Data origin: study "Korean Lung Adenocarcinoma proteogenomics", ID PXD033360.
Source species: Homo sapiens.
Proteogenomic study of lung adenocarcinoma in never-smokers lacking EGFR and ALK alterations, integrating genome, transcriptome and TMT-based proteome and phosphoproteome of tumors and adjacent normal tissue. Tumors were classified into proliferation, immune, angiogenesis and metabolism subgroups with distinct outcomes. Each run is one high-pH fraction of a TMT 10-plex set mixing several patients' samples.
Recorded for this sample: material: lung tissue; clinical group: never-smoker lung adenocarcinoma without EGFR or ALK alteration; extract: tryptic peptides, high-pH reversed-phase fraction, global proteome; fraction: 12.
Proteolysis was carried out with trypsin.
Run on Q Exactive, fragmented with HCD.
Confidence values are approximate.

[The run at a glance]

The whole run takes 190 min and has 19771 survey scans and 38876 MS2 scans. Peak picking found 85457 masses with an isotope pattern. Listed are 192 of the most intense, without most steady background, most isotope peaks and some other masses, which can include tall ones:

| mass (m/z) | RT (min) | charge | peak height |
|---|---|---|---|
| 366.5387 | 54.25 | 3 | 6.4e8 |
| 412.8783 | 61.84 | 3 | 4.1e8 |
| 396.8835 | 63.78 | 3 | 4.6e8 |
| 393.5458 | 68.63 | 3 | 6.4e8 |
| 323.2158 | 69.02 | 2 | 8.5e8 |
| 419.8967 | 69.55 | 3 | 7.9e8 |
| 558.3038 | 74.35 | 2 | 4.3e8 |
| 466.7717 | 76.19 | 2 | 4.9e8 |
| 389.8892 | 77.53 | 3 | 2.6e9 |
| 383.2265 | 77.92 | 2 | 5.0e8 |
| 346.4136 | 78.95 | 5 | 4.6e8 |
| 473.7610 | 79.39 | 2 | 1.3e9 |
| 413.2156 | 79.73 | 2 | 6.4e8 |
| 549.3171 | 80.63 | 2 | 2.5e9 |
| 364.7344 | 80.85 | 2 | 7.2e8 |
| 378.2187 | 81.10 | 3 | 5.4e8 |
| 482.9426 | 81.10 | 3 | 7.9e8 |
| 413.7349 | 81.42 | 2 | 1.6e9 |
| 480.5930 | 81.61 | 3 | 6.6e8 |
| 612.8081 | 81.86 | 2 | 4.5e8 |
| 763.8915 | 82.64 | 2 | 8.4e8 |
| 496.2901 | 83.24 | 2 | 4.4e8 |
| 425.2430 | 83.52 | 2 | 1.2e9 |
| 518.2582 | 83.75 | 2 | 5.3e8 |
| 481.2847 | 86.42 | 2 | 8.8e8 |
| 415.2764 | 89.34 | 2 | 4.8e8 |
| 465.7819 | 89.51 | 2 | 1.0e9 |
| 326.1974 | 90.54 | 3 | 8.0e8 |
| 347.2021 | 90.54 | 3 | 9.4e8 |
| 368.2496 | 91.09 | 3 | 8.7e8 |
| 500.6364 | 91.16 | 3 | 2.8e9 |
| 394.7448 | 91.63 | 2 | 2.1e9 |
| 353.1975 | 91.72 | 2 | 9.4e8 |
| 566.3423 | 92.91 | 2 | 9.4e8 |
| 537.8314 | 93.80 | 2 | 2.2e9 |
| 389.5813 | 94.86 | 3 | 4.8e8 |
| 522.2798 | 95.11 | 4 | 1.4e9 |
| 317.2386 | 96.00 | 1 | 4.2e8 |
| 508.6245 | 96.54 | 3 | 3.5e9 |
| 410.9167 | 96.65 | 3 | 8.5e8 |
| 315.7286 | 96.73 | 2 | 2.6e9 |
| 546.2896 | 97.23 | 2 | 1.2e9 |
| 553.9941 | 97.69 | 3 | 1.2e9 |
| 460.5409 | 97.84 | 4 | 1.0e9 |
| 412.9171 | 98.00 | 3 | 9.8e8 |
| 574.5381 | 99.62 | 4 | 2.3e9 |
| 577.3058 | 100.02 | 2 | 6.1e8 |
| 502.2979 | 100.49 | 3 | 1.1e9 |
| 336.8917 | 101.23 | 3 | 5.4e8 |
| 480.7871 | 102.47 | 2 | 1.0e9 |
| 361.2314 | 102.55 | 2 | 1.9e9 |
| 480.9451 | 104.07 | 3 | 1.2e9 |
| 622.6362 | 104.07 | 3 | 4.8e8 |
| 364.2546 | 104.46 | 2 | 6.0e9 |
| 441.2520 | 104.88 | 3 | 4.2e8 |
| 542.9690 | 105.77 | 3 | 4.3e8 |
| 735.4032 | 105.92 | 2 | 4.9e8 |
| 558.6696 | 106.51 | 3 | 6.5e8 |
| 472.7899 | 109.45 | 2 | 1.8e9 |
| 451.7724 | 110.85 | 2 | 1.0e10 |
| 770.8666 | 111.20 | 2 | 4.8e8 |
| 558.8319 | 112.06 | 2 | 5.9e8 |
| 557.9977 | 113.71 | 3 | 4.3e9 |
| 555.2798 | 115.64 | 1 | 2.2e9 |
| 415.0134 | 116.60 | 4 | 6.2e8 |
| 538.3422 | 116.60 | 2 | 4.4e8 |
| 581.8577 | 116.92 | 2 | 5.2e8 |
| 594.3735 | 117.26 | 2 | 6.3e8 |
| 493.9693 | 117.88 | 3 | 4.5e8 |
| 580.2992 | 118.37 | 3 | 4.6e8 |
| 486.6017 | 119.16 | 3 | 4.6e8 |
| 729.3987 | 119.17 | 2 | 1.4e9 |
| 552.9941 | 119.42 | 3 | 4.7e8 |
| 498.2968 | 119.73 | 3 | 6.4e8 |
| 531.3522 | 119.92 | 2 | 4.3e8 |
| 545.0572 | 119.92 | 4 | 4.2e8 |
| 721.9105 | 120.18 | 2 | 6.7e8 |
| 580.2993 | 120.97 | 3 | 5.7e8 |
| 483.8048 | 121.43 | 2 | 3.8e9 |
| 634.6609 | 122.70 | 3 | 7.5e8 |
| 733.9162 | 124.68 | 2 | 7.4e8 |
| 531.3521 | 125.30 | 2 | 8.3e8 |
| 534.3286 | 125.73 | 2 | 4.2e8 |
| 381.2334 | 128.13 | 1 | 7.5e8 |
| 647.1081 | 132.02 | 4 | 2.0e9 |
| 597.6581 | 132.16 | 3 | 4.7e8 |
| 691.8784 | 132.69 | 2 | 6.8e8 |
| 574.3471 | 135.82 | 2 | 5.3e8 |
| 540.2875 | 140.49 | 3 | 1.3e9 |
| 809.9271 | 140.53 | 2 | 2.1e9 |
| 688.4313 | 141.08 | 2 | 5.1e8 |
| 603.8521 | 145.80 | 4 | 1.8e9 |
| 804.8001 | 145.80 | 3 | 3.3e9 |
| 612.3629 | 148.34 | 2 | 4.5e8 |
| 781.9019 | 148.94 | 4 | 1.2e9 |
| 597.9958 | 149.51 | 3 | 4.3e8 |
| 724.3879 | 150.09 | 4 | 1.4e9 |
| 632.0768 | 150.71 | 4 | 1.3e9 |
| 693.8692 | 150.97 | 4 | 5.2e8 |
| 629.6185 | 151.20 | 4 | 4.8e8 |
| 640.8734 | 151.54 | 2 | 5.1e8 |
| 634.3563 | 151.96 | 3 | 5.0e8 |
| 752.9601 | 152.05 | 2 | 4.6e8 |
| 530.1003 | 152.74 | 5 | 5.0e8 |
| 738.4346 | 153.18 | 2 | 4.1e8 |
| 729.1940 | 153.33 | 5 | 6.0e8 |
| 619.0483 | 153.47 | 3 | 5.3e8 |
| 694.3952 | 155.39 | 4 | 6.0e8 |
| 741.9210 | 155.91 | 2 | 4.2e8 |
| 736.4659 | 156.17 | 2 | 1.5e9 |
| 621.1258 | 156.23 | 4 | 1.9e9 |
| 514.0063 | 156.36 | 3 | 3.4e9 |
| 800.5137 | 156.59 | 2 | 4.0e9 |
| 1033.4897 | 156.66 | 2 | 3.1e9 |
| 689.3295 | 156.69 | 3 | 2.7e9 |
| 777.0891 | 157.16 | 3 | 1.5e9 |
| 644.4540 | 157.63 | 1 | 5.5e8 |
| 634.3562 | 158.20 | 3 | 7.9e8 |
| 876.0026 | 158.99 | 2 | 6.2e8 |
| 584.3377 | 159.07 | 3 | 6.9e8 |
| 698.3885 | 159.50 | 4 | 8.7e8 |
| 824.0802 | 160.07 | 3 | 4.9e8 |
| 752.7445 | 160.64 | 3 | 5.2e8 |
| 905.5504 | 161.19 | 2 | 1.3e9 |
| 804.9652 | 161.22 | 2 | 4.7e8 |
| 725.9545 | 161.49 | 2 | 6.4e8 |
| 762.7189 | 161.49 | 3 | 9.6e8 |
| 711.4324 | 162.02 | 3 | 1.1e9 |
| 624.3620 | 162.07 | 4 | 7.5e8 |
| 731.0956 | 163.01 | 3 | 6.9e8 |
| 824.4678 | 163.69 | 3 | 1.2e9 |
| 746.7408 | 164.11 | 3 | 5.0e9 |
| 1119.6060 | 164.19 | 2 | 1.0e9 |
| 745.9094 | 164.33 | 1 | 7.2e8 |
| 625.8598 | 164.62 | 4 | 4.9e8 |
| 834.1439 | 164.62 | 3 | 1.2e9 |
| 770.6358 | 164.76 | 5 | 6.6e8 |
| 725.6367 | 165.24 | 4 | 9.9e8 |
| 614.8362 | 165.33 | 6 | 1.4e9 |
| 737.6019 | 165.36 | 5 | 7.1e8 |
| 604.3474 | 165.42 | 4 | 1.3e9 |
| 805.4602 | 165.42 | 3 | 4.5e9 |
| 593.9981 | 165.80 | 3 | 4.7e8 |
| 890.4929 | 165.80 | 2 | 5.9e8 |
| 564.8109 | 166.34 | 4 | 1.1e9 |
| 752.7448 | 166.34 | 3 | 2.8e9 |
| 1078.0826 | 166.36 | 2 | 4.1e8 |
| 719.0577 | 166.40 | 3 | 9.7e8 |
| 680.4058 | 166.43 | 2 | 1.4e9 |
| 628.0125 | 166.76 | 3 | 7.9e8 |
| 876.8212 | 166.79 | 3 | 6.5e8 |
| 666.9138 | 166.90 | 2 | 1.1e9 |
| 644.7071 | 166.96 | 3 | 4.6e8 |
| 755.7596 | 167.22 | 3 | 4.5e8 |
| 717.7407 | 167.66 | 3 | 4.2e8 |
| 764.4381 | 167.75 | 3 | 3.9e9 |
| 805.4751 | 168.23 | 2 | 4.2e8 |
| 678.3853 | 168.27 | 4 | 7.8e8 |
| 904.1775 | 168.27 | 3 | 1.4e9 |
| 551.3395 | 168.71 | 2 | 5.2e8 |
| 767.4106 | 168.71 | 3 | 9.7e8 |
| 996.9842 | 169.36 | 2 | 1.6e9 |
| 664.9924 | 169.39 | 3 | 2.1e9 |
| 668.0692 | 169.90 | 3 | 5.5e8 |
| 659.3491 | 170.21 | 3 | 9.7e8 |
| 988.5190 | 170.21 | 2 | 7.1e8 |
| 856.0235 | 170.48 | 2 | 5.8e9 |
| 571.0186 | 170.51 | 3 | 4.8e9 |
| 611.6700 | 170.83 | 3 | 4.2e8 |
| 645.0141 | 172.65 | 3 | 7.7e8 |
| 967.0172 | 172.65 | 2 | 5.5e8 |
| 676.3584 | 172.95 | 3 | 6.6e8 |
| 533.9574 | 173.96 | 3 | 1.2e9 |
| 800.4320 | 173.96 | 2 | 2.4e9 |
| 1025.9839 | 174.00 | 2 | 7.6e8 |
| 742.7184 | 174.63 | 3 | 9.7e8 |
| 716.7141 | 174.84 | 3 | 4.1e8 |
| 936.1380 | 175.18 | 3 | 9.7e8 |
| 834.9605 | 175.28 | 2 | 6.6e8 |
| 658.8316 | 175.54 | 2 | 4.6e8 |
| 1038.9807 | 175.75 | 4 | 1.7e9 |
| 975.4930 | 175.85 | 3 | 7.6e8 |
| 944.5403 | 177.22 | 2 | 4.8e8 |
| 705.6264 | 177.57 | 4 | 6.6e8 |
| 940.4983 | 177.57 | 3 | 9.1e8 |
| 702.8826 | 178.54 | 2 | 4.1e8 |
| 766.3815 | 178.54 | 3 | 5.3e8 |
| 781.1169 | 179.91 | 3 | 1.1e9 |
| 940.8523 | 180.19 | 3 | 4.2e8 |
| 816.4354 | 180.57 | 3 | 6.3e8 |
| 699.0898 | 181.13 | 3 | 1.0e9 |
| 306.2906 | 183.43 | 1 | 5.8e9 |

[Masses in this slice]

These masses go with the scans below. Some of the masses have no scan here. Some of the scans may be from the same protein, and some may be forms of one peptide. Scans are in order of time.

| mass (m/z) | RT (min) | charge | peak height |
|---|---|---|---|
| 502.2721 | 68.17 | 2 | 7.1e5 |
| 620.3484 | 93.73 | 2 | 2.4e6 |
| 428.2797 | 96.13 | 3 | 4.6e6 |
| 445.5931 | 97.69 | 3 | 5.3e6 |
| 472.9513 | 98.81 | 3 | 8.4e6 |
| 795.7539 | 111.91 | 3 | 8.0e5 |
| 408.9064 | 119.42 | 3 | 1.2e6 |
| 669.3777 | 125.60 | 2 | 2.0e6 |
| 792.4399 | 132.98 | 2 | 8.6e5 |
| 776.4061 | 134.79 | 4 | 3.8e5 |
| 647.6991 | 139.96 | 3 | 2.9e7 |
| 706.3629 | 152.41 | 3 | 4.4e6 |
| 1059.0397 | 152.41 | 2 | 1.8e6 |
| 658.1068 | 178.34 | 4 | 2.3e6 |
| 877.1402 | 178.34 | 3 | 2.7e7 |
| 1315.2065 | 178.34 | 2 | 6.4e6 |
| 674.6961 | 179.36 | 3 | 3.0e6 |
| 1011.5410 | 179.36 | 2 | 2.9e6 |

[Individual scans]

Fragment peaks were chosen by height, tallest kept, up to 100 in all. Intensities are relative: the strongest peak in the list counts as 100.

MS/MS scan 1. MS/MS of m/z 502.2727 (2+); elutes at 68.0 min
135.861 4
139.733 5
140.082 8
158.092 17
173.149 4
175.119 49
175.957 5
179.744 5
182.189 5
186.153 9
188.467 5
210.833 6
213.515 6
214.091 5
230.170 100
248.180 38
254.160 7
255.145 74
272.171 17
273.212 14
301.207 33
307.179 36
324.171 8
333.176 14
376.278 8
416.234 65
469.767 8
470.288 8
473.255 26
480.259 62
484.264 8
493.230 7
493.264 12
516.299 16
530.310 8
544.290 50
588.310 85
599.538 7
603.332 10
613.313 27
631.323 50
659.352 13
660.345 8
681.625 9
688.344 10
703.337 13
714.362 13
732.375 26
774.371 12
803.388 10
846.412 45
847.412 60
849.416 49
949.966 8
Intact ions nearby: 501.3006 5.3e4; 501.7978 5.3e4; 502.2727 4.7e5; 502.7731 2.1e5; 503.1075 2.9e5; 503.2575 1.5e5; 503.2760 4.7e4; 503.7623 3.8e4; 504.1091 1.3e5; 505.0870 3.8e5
First choice: (tmt)-ADGASTPR (0.99)
Source protein: Frizzled-6 (FZD6, O60353)
Assigned peaks:
mz,ion
158.09,y1-NH3
175.12,y1
230.17,tag ion
254.16,y2-H2O
255.15,y2-NH3
272.17,y2
273.21,a1
301.21,b1
416.23,b2
473.26,b3
493.26,p-H2O++
516.30,a4
544.29,b4
588.31,y6
603.33,a5
613.31,b5-H2O
631.32,b5
703.34,y7
714.36,b6-H2O
732.38,b6

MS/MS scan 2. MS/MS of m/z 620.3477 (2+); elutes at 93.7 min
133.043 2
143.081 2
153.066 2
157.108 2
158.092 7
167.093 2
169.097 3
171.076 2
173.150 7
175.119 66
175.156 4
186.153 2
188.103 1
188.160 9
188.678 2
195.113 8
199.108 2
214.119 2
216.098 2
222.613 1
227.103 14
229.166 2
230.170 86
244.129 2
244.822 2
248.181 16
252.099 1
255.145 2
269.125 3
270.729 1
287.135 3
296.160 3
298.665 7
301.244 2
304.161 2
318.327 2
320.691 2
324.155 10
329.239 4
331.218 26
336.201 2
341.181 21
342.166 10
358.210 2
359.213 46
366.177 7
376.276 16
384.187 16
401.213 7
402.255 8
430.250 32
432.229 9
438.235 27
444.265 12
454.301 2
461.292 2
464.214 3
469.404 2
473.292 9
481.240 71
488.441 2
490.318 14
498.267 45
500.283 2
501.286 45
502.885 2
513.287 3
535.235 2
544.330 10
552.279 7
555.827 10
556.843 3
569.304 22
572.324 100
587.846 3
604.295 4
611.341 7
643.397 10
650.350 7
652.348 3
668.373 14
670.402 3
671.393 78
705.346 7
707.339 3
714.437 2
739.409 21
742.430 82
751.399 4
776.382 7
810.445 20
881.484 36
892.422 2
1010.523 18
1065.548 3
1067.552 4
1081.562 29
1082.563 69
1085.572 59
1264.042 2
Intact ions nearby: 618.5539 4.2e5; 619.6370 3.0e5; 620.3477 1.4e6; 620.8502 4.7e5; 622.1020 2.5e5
First choice: (tmt)-EAAAVAPPER (0.99)
Source protein: Neurabin-2 (PPP1R9B, Q96SB3)
Assigned peaks:
mz,ion
143.08,int AA
157.11,y1-H2O
158.09,y1-NH3
169.10,int AP
175.12,y1
195.11,int PP
199.11,int PE-CO
214.12,int AAA
227.10,int PE
230.17,tag ion
287.14,y2-NH3
304.16,y2
324.16,int PPE
331.22,a1
359.21,b1
384.19,y3-NH3
401.21,y3
402.26,a2
430.25,b2
473.29,a3
481.24,y4-NH3
498.27,y4
501.29,b3
544.33,a4
552.28,y5-NH3
569.30,y5
572.32,b4
611.34,p-H2O++
643.40,a5
668.37,y6
671.39,b5
714.44,a6
739.41,y7
742.43,b6
810.45,y8
881.48,y9
Likely interfering peptide: (tmt)-VDC(cam)TANTNTC(cam)NK(tmt) (3+), giving y1 376.28, b2 444.27, y2 490.32, b3 604.30, y3 650.35, b4 705.35, y4 751.40, b5 776.38

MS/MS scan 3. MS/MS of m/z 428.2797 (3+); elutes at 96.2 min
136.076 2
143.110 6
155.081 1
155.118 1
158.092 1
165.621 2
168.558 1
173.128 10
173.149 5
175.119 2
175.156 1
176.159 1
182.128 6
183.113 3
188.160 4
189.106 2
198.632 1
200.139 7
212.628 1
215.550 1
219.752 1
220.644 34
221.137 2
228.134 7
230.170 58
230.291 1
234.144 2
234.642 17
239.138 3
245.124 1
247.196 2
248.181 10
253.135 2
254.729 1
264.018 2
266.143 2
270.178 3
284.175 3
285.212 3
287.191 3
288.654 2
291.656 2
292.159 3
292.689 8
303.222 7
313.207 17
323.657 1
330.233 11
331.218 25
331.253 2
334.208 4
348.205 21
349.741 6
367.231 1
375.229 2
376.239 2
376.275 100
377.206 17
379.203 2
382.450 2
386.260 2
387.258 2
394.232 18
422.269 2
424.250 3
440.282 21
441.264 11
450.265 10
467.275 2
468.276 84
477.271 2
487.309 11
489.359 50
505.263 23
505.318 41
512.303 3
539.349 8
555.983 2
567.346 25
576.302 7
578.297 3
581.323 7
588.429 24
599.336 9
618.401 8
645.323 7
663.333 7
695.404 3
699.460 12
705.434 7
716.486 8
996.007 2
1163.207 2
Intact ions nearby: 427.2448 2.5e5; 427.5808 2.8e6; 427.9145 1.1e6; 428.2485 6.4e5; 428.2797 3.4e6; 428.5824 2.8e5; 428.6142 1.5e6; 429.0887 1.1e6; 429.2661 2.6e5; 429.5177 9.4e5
First choice: (tmt)-THVQVIK(tmt) (0.99)
Source protein: Histone deacetylase 7 (HDAC7, Q8WUI4)
Assigned peaks:
mz,ion
200.14,int VQ-CO
228.13,int VQ
230.17,tag ion
234.64,b2++
284.18,b3++
303.22,a1
331.22,b1
348.21,b4++
376.28,y1
440.28,a2
450.27,b2-H2O
468.28,b2
489.36,y2
539.35,a3
567.35,b3
588.43,y3
695.40,b4
699.46,y4-NH3
716.49,y4
Likely interfering peptide: (tmt)-M(ox)QASIEK(tmt) (3+), giving b2 505.26, y2 505.32, b3 576.30, y3 618.40, b4 663.33, y4 705.43

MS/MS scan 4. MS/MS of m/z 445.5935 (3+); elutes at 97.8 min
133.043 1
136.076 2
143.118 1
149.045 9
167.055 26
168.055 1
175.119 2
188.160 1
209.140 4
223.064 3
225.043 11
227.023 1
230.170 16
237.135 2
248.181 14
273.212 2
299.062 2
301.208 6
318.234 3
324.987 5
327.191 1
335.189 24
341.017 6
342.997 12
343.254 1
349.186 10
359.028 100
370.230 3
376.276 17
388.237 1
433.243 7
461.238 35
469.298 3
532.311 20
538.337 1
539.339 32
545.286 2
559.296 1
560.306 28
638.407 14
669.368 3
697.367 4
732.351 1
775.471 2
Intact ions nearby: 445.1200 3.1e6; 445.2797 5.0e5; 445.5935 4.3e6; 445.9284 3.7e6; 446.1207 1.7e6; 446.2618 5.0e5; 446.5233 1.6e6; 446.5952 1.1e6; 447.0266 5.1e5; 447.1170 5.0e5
First choice: (tmt)-AC(cam)VHVYK(tmt) (0.99)
Source protein: Vacuolar protein sorting-associated protein 18 homolog (VPS18, Q9P253)
Assigned peaks:
mz,ion
133.04,C(cam) immonium
136.08,Y immonium
209.14,int VH-CO
230.17,tag ion
237.14,int VH
273.21,a1
301.21,b1
349.19,b4++
376.28,y1
388.24,y4++
433.24,a2
461.24,b2
532.31,a3
539.34,y2
560.31,b3
638.41,y3
669.37,a4
697.37,b4
775.47,y4

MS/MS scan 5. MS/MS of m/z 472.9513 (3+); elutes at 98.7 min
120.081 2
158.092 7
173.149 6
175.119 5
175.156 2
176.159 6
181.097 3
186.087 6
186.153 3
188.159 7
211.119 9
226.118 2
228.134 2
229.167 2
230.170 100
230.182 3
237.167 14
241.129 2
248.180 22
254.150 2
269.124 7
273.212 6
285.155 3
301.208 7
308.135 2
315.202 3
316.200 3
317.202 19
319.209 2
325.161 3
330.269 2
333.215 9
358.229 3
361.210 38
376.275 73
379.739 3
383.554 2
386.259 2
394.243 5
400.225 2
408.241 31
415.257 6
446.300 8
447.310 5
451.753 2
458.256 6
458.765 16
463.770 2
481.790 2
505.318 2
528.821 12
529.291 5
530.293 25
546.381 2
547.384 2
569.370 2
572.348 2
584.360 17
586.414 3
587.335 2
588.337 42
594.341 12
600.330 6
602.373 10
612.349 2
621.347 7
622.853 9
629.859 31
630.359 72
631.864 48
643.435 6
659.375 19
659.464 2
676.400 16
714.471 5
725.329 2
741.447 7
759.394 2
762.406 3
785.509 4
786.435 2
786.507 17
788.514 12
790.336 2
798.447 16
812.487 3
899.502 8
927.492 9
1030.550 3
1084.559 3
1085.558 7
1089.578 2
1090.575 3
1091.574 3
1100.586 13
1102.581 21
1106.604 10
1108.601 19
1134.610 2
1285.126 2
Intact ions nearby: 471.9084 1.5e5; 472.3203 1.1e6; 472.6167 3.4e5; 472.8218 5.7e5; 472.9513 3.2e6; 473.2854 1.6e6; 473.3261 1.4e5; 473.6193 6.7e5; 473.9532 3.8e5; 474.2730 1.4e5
First choice: (tmt)-MLNAREPK(tmt) (0.99)
Source protein: Vesicle-fusing ATPase (NSF, P46459)
Assigned peaks:
mz,ion
230.17,tag ion
237.17,y2++
333.22,a1
361.21,b1
376.28,y1
379.74,y4++
408.24,b5++
415.26,y5++
446.30,a2
463.77,y6-NH3++
528.82,y7++
584.36,y3-H2O
588.34,b3
602.37,y3
659.38,b4
741.45,y4-NH3
798.45,b5-NH3
812.49,y5-NH3
927.49,b6-NH3

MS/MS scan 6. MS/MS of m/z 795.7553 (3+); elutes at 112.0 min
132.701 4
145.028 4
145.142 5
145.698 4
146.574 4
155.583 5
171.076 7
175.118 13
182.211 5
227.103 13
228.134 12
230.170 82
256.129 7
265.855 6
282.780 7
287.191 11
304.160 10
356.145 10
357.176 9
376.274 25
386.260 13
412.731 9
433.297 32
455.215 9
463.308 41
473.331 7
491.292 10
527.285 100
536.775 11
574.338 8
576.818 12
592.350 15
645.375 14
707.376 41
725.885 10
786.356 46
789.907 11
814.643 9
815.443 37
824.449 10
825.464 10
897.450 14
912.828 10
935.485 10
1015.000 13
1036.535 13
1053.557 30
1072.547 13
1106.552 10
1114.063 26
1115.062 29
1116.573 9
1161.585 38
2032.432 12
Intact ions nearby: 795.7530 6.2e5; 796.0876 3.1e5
First choice: (tmt)-GVGNGRAPDVAPEEVDESK(tmt) via the M+1 peak (0.99)
Source protein: Neurabin-2 (PPP1R9B, Q96SB3)
Assigned peaks:
mz,ion
227.10,int PE
230.17,tag ion
287.19,b1
356.15,int PEE
376.27,y1
386.26,b2
412.73,b7-NH3++
455.22,int PEEV
463.31,y2
527.29,b9++
574.34,y3-H2O
576.82,b10++
592.35,y3
707.38,y4
789.91,b14++
824.45,b7-NH3
935.49,y6
1036.54,b9-NH3
1053.56,b9
1161.59,y8

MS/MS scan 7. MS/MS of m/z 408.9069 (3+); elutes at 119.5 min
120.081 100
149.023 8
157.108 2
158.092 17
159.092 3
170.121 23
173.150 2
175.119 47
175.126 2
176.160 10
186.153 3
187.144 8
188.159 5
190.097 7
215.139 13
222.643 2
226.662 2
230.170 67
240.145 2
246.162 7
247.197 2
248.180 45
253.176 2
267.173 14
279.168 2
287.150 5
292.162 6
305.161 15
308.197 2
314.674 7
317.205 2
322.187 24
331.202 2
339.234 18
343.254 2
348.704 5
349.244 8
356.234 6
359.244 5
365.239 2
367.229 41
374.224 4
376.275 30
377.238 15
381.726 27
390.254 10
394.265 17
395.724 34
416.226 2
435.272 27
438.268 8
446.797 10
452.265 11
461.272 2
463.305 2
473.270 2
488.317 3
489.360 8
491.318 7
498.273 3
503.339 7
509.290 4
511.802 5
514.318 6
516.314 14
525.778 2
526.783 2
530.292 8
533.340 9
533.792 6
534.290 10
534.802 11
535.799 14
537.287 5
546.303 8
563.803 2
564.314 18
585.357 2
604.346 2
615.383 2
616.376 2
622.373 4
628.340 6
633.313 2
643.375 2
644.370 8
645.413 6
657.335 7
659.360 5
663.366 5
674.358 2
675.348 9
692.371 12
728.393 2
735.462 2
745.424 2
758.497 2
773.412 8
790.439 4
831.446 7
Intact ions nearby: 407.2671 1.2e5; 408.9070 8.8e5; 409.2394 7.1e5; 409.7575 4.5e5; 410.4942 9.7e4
First choice: (tmt)-FRQELFR (0.99)
Source protein: Beta-Ala-His dipeptidase (CNDP1, Q96KN2)
Assigned peaks:
mz,ion
120.08,F immonium
157.11,y1-H2O
158.09,y1-NH3
175.12,y1
230.17,tag ion
267.17,b2++
305.16,y2-NH3
322.19,y2
331.20,b3++
349.24,a1
377.24,b1
395.72,b4++
416.23,y6-NH3++
435.27,y3
452.27,b5++
516.31,b2-NH3
533.34,b2
546.30,y4-H2O
564.31,y4
644.37,b3-NH3
674.36,y5-H2O
675.35,y5-NH3
692.37,y5
773.41,b4-NH3
790.44,b4
831.45,y6-NH3

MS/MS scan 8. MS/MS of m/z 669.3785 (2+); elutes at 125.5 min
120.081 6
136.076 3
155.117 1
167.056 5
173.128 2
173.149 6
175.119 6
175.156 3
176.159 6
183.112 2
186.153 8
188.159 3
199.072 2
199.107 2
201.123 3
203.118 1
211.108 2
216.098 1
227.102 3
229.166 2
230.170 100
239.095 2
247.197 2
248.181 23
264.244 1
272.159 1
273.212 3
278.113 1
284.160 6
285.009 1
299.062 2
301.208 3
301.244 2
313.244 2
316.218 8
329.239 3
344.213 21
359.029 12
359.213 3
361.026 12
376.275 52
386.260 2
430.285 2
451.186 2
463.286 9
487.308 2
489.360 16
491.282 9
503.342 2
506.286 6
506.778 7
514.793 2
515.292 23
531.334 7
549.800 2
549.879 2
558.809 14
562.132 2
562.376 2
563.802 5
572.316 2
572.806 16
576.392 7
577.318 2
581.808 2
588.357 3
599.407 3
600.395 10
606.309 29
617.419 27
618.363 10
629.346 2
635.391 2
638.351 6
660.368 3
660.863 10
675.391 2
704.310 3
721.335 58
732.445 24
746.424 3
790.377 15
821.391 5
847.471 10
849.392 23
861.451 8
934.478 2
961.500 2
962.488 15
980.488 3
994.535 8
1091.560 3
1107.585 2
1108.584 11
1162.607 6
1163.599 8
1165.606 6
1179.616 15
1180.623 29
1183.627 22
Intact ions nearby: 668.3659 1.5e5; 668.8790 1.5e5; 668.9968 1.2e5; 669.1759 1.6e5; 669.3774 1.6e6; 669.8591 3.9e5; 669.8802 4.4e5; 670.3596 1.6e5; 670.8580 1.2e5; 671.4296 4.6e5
First choice: (tmt)-NFDDQLK(tmt) (0.99)
Source protein: Rho GTPase-activating protein 35 (ARHGAP35, Q9NRY4)
Assigned peaks:
mz,ion
120.08,F immonium
230.17,tag ion
316.22,a1
344.21,b1
376.28,y1
463.29,a2
489.36,y2
491.28,b2
599.41,y3-H2O
600.40,y3-NH3
606.31,b3
617.42,y3
660.37,p-H2O++
660.86,p-NH3++
704.31,b4-NH3
721.34,b4
732.45,y4
847.47,y5
849.39,b5
994.54,y6

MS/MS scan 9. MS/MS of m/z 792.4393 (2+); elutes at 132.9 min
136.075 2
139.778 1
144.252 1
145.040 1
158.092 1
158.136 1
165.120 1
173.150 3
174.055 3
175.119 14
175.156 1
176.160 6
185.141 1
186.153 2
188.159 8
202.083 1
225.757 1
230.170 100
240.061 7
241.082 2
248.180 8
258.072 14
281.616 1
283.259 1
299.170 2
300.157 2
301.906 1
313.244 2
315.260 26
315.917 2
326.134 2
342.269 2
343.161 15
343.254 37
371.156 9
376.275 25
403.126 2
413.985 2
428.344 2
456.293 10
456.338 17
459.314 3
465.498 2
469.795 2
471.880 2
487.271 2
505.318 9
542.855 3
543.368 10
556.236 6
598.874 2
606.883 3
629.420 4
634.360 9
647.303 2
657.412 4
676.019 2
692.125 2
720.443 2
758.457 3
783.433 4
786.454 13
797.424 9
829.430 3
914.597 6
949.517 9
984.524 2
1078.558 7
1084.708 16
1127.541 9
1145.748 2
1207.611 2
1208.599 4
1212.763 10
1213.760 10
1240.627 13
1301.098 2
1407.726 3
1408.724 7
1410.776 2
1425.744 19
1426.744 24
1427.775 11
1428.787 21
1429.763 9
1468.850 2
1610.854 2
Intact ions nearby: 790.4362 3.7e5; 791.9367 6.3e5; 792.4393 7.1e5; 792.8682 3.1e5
First choice: (tmt)-ILSNEYEEK(tmt) via the M+1 peak (0.99)
Source protein: Coiled-coil domain-containing protein 80 (CCDC80, Q76M96)
Assigned peaks:
mz,ion
136.08,Y immonium
230.17,tag ion
315.26,a1
343.25,b1
376.28,y1
428.34,a2
456.34,b2
505.32,y2
543.37,b3
629.42,a4
634.36,y3
657.41,b4
758.46,a5
783.43,p-NH3++
786.45,b5
797.42,y4
949.52,b6
1078.56,b7
1127.54,y7
1207.61,b8
1240.63,y8

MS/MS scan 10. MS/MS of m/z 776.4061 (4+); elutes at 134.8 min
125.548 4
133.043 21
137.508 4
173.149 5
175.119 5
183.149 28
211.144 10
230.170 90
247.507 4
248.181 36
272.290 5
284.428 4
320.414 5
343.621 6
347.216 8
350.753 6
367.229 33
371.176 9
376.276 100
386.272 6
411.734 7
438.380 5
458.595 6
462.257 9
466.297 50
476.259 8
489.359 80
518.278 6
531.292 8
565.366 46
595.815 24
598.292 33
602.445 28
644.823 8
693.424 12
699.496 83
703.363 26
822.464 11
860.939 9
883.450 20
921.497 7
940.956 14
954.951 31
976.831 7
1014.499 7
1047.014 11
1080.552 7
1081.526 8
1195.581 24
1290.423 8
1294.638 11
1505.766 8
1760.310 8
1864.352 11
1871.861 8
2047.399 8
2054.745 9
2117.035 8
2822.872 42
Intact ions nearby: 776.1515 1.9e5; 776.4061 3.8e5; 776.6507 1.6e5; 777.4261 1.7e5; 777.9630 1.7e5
First choice: (tmt)-HVVQEEEDVQTAM(ox)AC(cam)LASC(cam)PLLK(tmt) (0.90)
Source protein: Vacuolar protein sorting-associated protein 18 homolog (VPS18, Q9P253)
Assigned peaks:
mz,ion
133.04,C(cam) immonium
183.15,int PL-CO
211.14,int PL
230.17,tag ion
347.22,b4++
367.23,b1
371.18,int C(cam)PL
376.28,y1
411.73,b5++
466.30,b2
476.26,b6++
489.36,y2
565.37,b3
598.29,b8++
602.45,y3
693.42,b4
699.50,y4
822.46,b5
1080.55,b7
1195.58,b8
1294.64,b9

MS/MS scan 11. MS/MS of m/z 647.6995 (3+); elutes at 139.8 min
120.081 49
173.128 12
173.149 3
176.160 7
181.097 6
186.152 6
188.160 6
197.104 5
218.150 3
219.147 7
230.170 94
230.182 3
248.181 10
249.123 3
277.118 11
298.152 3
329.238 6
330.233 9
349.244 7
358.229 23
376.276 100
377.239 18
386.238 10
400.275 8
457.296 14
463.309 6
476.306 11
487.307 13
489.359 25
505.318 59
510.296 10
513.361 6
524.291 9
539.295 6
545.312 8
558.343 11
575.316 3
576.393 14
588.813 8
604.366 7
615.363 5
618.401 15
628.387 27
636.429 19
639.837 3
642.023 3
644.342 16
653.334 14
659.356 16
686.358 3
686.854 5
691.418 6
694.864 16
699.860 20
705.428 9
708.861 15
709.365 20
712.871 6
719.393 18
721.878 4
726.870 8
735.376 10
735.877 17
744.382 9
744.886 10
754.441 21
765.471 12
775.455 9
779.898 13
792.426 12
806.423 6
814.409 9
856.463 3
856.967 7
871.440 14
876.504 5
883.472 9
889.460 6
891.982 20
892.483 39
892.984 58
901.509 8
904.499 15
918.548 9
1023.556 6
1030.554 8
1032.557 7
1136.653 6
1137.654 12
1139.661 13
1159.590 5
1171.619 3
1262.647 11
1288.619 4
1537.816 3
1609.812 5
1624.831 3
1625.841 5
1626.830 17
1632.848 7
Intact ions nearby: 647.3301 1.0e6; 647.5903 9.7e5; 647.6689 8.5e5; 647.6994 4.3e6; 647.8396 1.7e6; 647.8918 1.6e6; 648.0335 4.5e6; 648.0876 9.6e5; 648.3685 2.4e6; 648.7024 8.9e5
First choice: (tmt)-QVTGRFEEEFIK(tmt) (0.99)
Source protein: Sorting nexin-9 (SNX9, Q9Y5X1)
Assigned peaks:
mz,ion
120.08,F immonium
230.17,tag ion
330.23,a1
358.23,b1
376.28,y1
386.24,b5++
457.30,b2
489.36,y2
524.29,b7++
558.34,b3
588.81,b8++
615.36,b4
636.43,y3
642.02,p-NH3+++
653.33,b9++
726.87,b10++
754.44,b5-NH3
765.47,y4
876.50,y5-H2O
901.51,b6-NH3
1023.56,y6
1030.55,b7-NH3
1159.59,b8-NH3

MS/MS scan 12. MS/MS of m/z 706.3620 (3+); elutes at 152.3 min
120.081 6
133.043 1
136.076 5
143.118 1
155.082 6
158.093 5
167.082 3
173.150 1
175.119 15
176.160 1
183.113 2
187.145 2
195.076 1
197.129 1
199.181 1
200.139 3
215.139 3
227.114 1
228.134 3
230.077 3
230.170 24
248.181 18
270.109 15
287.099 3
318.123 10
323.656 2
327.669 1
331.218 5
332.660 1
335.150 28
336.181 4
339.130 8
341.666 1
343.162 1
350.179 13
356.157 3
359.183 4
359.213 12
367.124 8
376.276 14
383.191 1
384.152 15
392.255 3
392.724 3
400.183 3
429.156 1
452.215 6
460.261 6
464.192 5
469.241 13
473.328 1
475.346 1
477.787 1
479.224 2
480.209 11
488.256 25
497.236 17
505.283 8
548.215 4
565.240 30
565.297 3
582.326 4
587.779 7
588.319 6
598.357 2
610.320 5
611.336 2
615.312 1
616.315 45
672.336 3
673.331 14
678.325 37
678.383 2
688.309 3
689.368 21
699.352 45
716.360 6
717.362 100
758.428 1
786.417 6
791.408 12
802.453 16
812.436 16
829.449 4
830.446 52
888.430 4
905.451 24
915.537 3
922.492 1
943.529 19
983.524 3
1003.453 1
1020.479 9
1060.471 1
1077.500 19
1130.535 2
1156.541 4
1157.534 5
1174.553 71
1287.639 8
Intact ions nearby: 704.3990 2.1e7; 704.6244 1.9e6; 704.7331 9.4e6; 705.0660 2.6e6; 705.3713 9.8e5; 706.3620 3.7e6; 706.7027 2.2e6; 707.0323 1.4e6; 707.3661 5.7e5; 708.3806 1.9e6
First choice: (tmt)-EEQTILPGDNLITEC(cam)R (0.99)
Source protein: DBH-like monooxygenase protein 1 (MOXD1, Q6UVY6)
Assigned peaks:
mz,ion
133.04,C(cam) immonium
155.08,int PG
158.09,y1-NH3
175.12,y1
187.15,int TI-CO
197.13,int TI-H2O
200.14,int NL-CO
215.14,int TI
228.13,int NL
230.08,int DN
230.17,tag ion
270.11,int PGD
287.10,int GDN
318.12,y2-NH3
331.22,a1
335.15,y2
343.16,int DNL
359.21,b1
383.19,int LPGD
384.15,int PGDN
400.18,int GDNL
460.26,a2
464.19,y3
488.26,b2
497.24,int PGDNL
548.22,y4-NH3
565.24,y4
587.78,y10++
588.32,a3
610.32,int PGDNLI
616.32,b3
678.33,y5
689.37,a4
699.35,b4-H2O
717.36,b4
791.41,y6
802.45,a5
812.44,b5-H2O
830.45,b5
888.43,y7-NH3
905.45,y7
915.54,a6
943.53,b6
1003.45,y8-NH3
1020.48,y8
1060.47,y9-NH3
1077.50,y9
1156.54,y10-H2O
1157.53,y10-NH3
1174.55,y10
1287.64,y11

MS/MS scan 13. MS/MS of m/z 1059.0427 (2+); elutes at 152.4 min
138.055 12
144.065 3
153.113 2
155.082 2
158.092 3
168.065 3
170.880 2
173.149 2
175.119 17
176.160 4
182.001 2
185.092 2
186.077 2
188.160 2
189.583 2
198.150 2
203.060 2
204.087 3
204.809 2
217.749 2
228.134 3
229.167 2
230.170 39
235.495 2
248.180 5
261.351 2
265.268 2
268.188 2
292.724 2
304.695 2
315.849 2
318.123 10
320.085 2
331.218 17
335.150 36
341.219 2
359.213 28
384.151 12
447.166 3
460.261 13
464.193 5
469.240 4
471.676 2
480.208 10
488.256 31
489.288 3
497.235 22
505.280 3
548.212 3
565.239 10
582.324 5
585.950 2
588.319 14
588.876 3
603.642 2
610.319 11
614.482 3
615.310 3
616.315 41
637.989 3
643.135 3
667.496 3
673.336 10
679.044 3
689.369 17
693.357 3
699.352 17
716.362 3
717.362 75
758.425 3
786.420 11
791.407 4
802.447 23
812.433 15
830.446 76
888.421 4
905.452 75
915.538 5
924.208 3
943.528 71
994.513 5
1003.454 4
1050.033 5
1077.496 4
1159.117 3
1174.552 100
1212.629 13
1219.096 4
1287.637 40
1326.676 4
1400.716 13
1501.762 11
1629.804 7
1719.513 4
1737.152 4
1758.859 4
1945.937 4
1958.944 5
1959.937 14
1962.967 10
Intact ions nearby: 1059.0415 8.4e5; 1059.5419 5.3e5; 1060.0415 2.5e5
Same neutral mass as scan 12, at another charge and at about the same time. Recurring here: scan 12's y2, y3, y4, y6, y7, y9, y10 and y11.
First choice: (tmt)-EEQTILPGDNLITEC(cam)R (0.99)
Source protein: DBH-like monooxygenase protein 1 (MOXD1, Q6UVY6)
Assigned peaks:
mz,ion
155.08,int PG
158.09,y1-NH3
175.12,y1
228.13,int NL
230.17,tag ion
318.12,y2-NH3
331.22,a1
335.15,y2
341.22,int NLI
359.21,b1
384.15,int PGDN
447.17,y3-NH3
460.26,a2
464.19,y3
488.26,b2
497.24,int PGDNL
548.21,y4-NH3
565.24,y4
588.32,a3
610.32,int PGDNLI
616.32,b3
689.37,a4
699.35,b4-H2O
717.36,b4
791.41,y6
802.45,a5
812.43,b5-H2O
830.45,b5
888.42,y7-NH3
905.45,y7
915.54,a6
943.53,b6
1003.45,y8-NH3
1050.03,p-H2O++
1077.50,y9
1174.55,y10
1212.63,b9
1287.64,y11
1326.68,b10
1400.72,y12
1501.76,y13
1758.86,y15

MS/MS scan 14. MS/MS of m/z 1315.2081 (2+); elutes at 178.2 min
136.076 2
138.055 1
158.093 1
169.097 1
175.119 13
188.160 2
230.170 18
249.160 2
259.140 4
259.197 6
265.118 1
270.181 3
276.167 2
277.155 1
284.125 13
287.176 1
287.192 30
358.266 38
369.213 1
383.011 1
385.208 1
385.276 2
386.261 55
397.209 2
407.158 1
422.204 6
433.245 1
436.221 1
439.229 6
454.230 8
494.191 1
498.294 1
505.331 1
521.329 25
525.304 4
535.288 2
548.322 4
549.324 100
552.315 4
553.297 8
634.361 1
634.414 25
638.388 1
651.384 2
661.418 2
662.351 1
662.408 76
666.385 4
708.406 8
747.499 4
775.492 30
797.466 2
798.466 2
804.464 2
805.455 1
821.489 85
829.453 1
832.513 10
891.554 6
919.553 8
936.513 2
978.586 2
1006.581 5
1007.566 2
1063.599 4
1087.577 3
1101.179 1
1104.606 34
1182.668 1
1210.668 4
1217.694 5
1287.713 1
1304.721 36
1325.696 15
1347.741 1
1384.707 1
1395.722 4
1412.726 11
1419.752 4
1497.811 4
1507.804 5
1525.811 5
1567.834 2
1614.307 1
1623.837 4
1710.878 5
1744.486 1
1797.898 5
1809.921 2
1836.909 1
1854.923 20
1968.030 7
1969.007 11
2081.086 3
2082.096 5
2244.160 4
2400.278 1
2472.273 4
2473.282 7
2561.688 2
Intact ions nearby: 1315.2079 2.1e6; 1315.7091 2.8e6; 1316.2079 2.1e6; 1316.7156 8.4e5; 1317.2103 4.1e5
First choice: (tmt)-GVYIIGSSGFDSIPADLGVIYTR (0.99)
Source protein: Saccharopine dehydrogenase-like oxidoreductase (SCCPDH, Q8NBX0)
Assigned peaks:
mz,ion
136.08,Y immonium
158.09,y1-NH3
169.10,int PA
175.12,y1
230.17,tag ion
249.16,int YI-CO
259.14,y2-NH3
259.20,a1
265.12,int YT
270.18,int LGV
276.17,y2
277.16,int YI
284.13,int PAD
287.19,b1
358.27,a2
369.21,int SIPA
385.21,int DLGV
386.26,b2
397.21,int IPAD
407.16,int SGFD
422.20,y3-NH3
433.25,int GVIY
439.23,y3
454.23,int PADLG
521.33,a3
535.29,y4-NH3
549.32,b3
552.32,y4
553.30,int PADLGV
634.36,y5-NH3
634.41,a4
651.38,y5
662.41,b4
708.41,y6
747.50,a5
775.49,b5
804.46,y7-NH3
821.49,y7
832.51,b6
891.55,a7
919.55,b7
936.51,y8
978.59,a8
1006.58,b8
1063.60,b9
1087.58,y10-NH3
1104.61,y10
1182.67,a10
1210.67,b10
1217.69,y11
1304.72,y12
1325.70,b11
1412.73,b12
1419.75,y13
1497.81,a13
1507.80,b13-H2O
1525.81,b13
1623.84,y15
1710.88,y16
1797.90,y17
1836.91,y18-H2O
1854.92,y18
2081.09,y20
2082.10,y20 13C
2244.16,y21

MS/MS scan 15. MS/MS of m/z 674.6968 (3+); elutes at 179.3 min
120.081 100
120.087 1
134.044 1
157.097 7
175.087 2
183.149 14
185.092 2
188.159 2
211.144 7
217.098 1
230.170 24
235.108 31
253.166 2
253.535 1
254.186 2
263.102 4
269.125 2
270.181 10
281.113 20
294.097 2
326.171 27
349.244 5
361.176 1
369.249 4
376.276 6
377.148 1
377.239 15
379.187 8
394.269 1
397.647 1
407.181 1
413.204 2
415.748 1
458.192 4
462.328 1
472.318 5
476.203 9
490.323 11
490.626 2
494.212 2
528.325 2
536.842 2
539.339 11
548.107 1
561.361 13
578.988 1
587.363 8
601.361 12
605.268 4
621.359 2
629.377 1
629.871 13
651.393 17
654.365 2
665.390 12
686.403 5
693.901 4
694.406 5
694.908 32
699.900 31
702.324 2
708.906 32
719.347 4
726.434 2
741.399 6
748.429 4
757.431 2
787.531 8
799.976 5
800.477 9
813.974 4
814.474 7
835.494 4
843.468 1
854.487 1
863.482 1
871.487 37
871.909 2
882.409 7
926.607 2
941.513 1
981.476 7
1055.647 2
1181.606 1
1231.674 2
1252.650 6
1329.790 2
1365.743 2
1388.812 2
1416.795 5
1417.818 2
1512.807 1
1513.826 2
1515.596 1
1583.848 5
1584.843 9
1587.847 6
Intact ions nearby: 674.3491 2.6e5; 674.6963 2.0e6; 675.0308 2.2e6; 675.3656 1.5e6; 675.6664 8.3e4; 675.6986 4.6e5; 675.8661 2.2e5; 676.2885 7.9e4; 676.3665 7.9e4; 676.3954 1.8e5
First choice: (tmt)-FLALLREEGASPLDFD (0.99)
Source protein: Vesicle-fusing ATPase (NSF, P46459)
Assigned peaks:
mz,ion
120.08,F immonium
134.04,y1
157.10,int SP-CO
183.15,int PL-CO
185.09,int SP
211.14,int PL
230.17,tag ion
263.10,y2-H2O
281.11,y2
326.17,int PLD
349.24,a1
377.24,b1
413.20,int SPLD
462.33,a2
472.32,b6++
490.32,b2
528.33,b7-NH3++
536.84,b7++
561.36,b3
601.36,b8++
621.36,b9-NH3++
629.87,b9++
665.39,b10++
699.90,b11-H2O++
708.91,b11++
748.43,b12-H2O++
757.43,b12++
787.53,b5
813.97,b13++
814.47,b13++ 13C
871.49,b14++
926.61,b6-NH3
1055.65,b7-NH3
1388.81,a11
1416.80,b11

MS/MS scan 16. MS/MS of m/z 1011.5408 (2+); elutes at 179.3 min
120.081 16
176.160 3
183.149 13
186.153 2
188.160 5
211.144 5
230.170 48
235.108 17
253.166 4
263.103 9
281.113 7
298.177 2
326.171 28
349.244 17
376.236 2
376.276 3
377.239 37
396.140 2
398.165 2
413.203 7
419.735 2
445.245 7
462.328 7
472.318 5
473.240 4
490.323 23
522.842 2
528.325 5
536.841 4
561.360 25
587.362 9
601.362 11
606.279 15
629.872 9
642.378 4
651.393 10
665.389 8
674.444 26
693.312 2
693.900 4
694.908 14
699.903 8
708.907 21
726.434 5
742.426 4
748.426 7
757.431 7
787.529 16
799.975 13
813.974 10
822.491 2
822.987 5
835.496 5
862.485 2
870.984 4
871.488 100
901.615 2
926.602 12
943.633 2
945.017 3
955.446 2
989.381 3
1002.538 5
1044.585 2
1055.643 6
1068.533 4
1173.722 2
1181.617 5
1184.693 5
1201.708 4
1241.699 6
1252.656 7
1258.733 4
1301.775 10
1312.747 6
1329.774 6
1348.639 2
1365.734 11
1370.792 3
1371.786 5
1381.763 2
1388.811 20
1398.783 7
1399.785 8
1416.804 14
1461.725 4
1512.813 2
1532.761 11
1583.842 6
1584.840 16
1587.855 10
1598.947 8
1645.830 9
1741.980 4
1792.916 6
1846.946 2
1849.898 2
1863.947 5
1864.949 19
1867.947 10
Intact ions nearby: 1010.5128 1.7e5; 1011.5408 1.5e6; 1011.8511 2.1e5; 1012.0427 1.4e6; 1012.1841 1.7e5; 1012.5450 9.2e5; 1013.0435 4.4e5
The same neutral mass as scan 15, at another charge and at about the same time. The peaks in common include that scan's b9++, b10++, b11, b11++, b12++, b13++, b14++ and y2.
First choice: (tmt)-FLALLREEGASPLDFD (0.99)
Source protein: Vesicle-fusing ATPase (NSF, P46459)
Assigned peaks:
mz,ion
120.08,F immonium
183.15,int PL-CO
211.14,int PL
230.17,tag ion
263.10,y2-H2O
281.11,y2
298.18,int SPL
326.17,int PLD
349.24,a1
377.24,b1
396.14,y3
413.20,int SPLD
462.33,a2
473.24,int PLDF
490.32,b2
561.36,b3
601.36,b8++
606.28,y5
629.87,b9++
665.39,b10++
674.44,b4
693.31,y6
699.90,b11-H2O++
708.91,b11++
748.43,b12-H2O++
757.43,b12++
787.53,b5
813.97,b13++
862.49,b14-H2O++
871.49,b14++
926.60,b6-NH3
943.63,b6
945.02,b15++
1002.54,p-H2O++
1055.64,b7-NH3
1173.72,a8
1184.69,b8-NH3
1201.71,b8
1241.70,b9-NH3
1258.73,b9
1301.78,a10
1312.75,b10-NH3
1329.77,b10
1348.64,y12
1388.81,a11
1398.78,b11-H2O
1399.79,b11-NH3
1416.80,b11
1461.73,y13
1532.76,y14
1645.83,y15
1741.98,b14

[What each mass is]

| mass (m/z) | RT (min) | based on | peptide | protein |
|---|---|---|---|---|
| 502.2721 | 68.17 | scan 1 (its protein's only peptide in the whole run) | (tmt)-ADGASTPR | FZD6 (rests on one peptide) |
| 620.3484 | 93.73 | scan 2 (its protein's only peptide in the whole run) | (tmt)-EAAAVAPPER | PPP1R9B (rests on one peptide) |
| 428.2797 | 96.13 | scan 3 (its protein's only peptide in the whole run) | (tmt)-THVQVIK(tmt) | HDAC7 (rests on one peptide) |
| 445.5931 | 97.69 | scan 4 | (tmt)-AC(cam)VHVYK(tmt) | VPS18 |
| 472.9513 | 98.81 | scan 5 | (tmt)-MLNAREPK(tmt) | NSF |
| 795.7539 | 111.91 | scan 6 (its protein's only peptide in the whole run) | (tmt)-GVGNGRAPDVAPEEVDESK(tmt) via the M+1 peak | PPP1R9B (rests on one peptide) |
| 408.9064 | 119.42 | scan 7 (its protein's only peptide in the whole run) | (tmt)-FRQELFR | CNDP1 (rests on one peptide) |
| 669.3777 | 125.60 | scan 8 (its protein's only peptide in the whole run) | (tmt)-NFDDQLK(tmt) | ARHGAP35 (rests on one peptide) |
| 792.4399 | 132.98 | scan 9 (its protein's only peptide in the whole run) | (tmt)-ILSNEYEEK(tmt) via the M+1 peak | CCDC80 (rests on one peptide) |
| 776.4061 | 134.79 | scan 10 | (tmt)-HVVQEEEDVQTAM(ox)AC(cam)LASC(cam)PLLK(tmt) | VPS18 |
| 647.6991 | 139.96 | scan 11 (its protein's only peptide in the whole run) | (tmt)-QVTGRFEEEFIK(tmt) | SNX9 (rests on one peptide) |
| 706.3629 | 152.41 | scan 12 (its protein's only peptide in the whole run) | (tmt)-EEQTILPGDNLITEC(cam)R | MOXD1 (rests on one peptide) |
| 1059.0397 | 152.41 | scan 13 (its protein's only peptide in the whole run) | (tmt)-EEQTILPGDNLITEC(cam)R | MOXD1 (rests on one peptide) |
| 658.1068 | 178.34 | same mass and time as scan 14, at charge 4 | (tmt)-GVYIIGSSGFDSIPADLGVIYTR | SCCPDH |
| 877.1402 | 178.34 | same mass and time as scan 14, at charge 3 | (tmt)-GVYIIGSSGFDSIPADLGVIYTR | SCCPDH |
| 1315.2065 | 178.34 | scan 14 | (tmt)-GVYIIGSSGFDSIPADLGVIYTR | SCCPDH |
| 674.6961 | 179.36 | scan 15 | (tmt)-FLALLREEGASPLDFD | NSF |
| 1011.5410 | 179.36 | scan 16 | (tmt)-FLALLREEGASPLDFD | NSF |

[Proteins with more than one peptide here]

- Scans 2 and 6: 2 peptides of Neurabin-2 (PPP1R9B, Q96SB3). These scans cover residues 355-383 of its 817 residues.
- Scans 4 and 10: 2 peptides of Vacuolar protein sorting-associated protein 18 homolog (VPS18, Q9P253). These scans cover residues 712-718 and 762-784 of its 973 residues.
- Scans 5, 15 and 16: 2 peptides of Vesicle-fusing ATPase (NSF, P46459). These scans cover residues 276-283 and 729-744 of its 744 residues.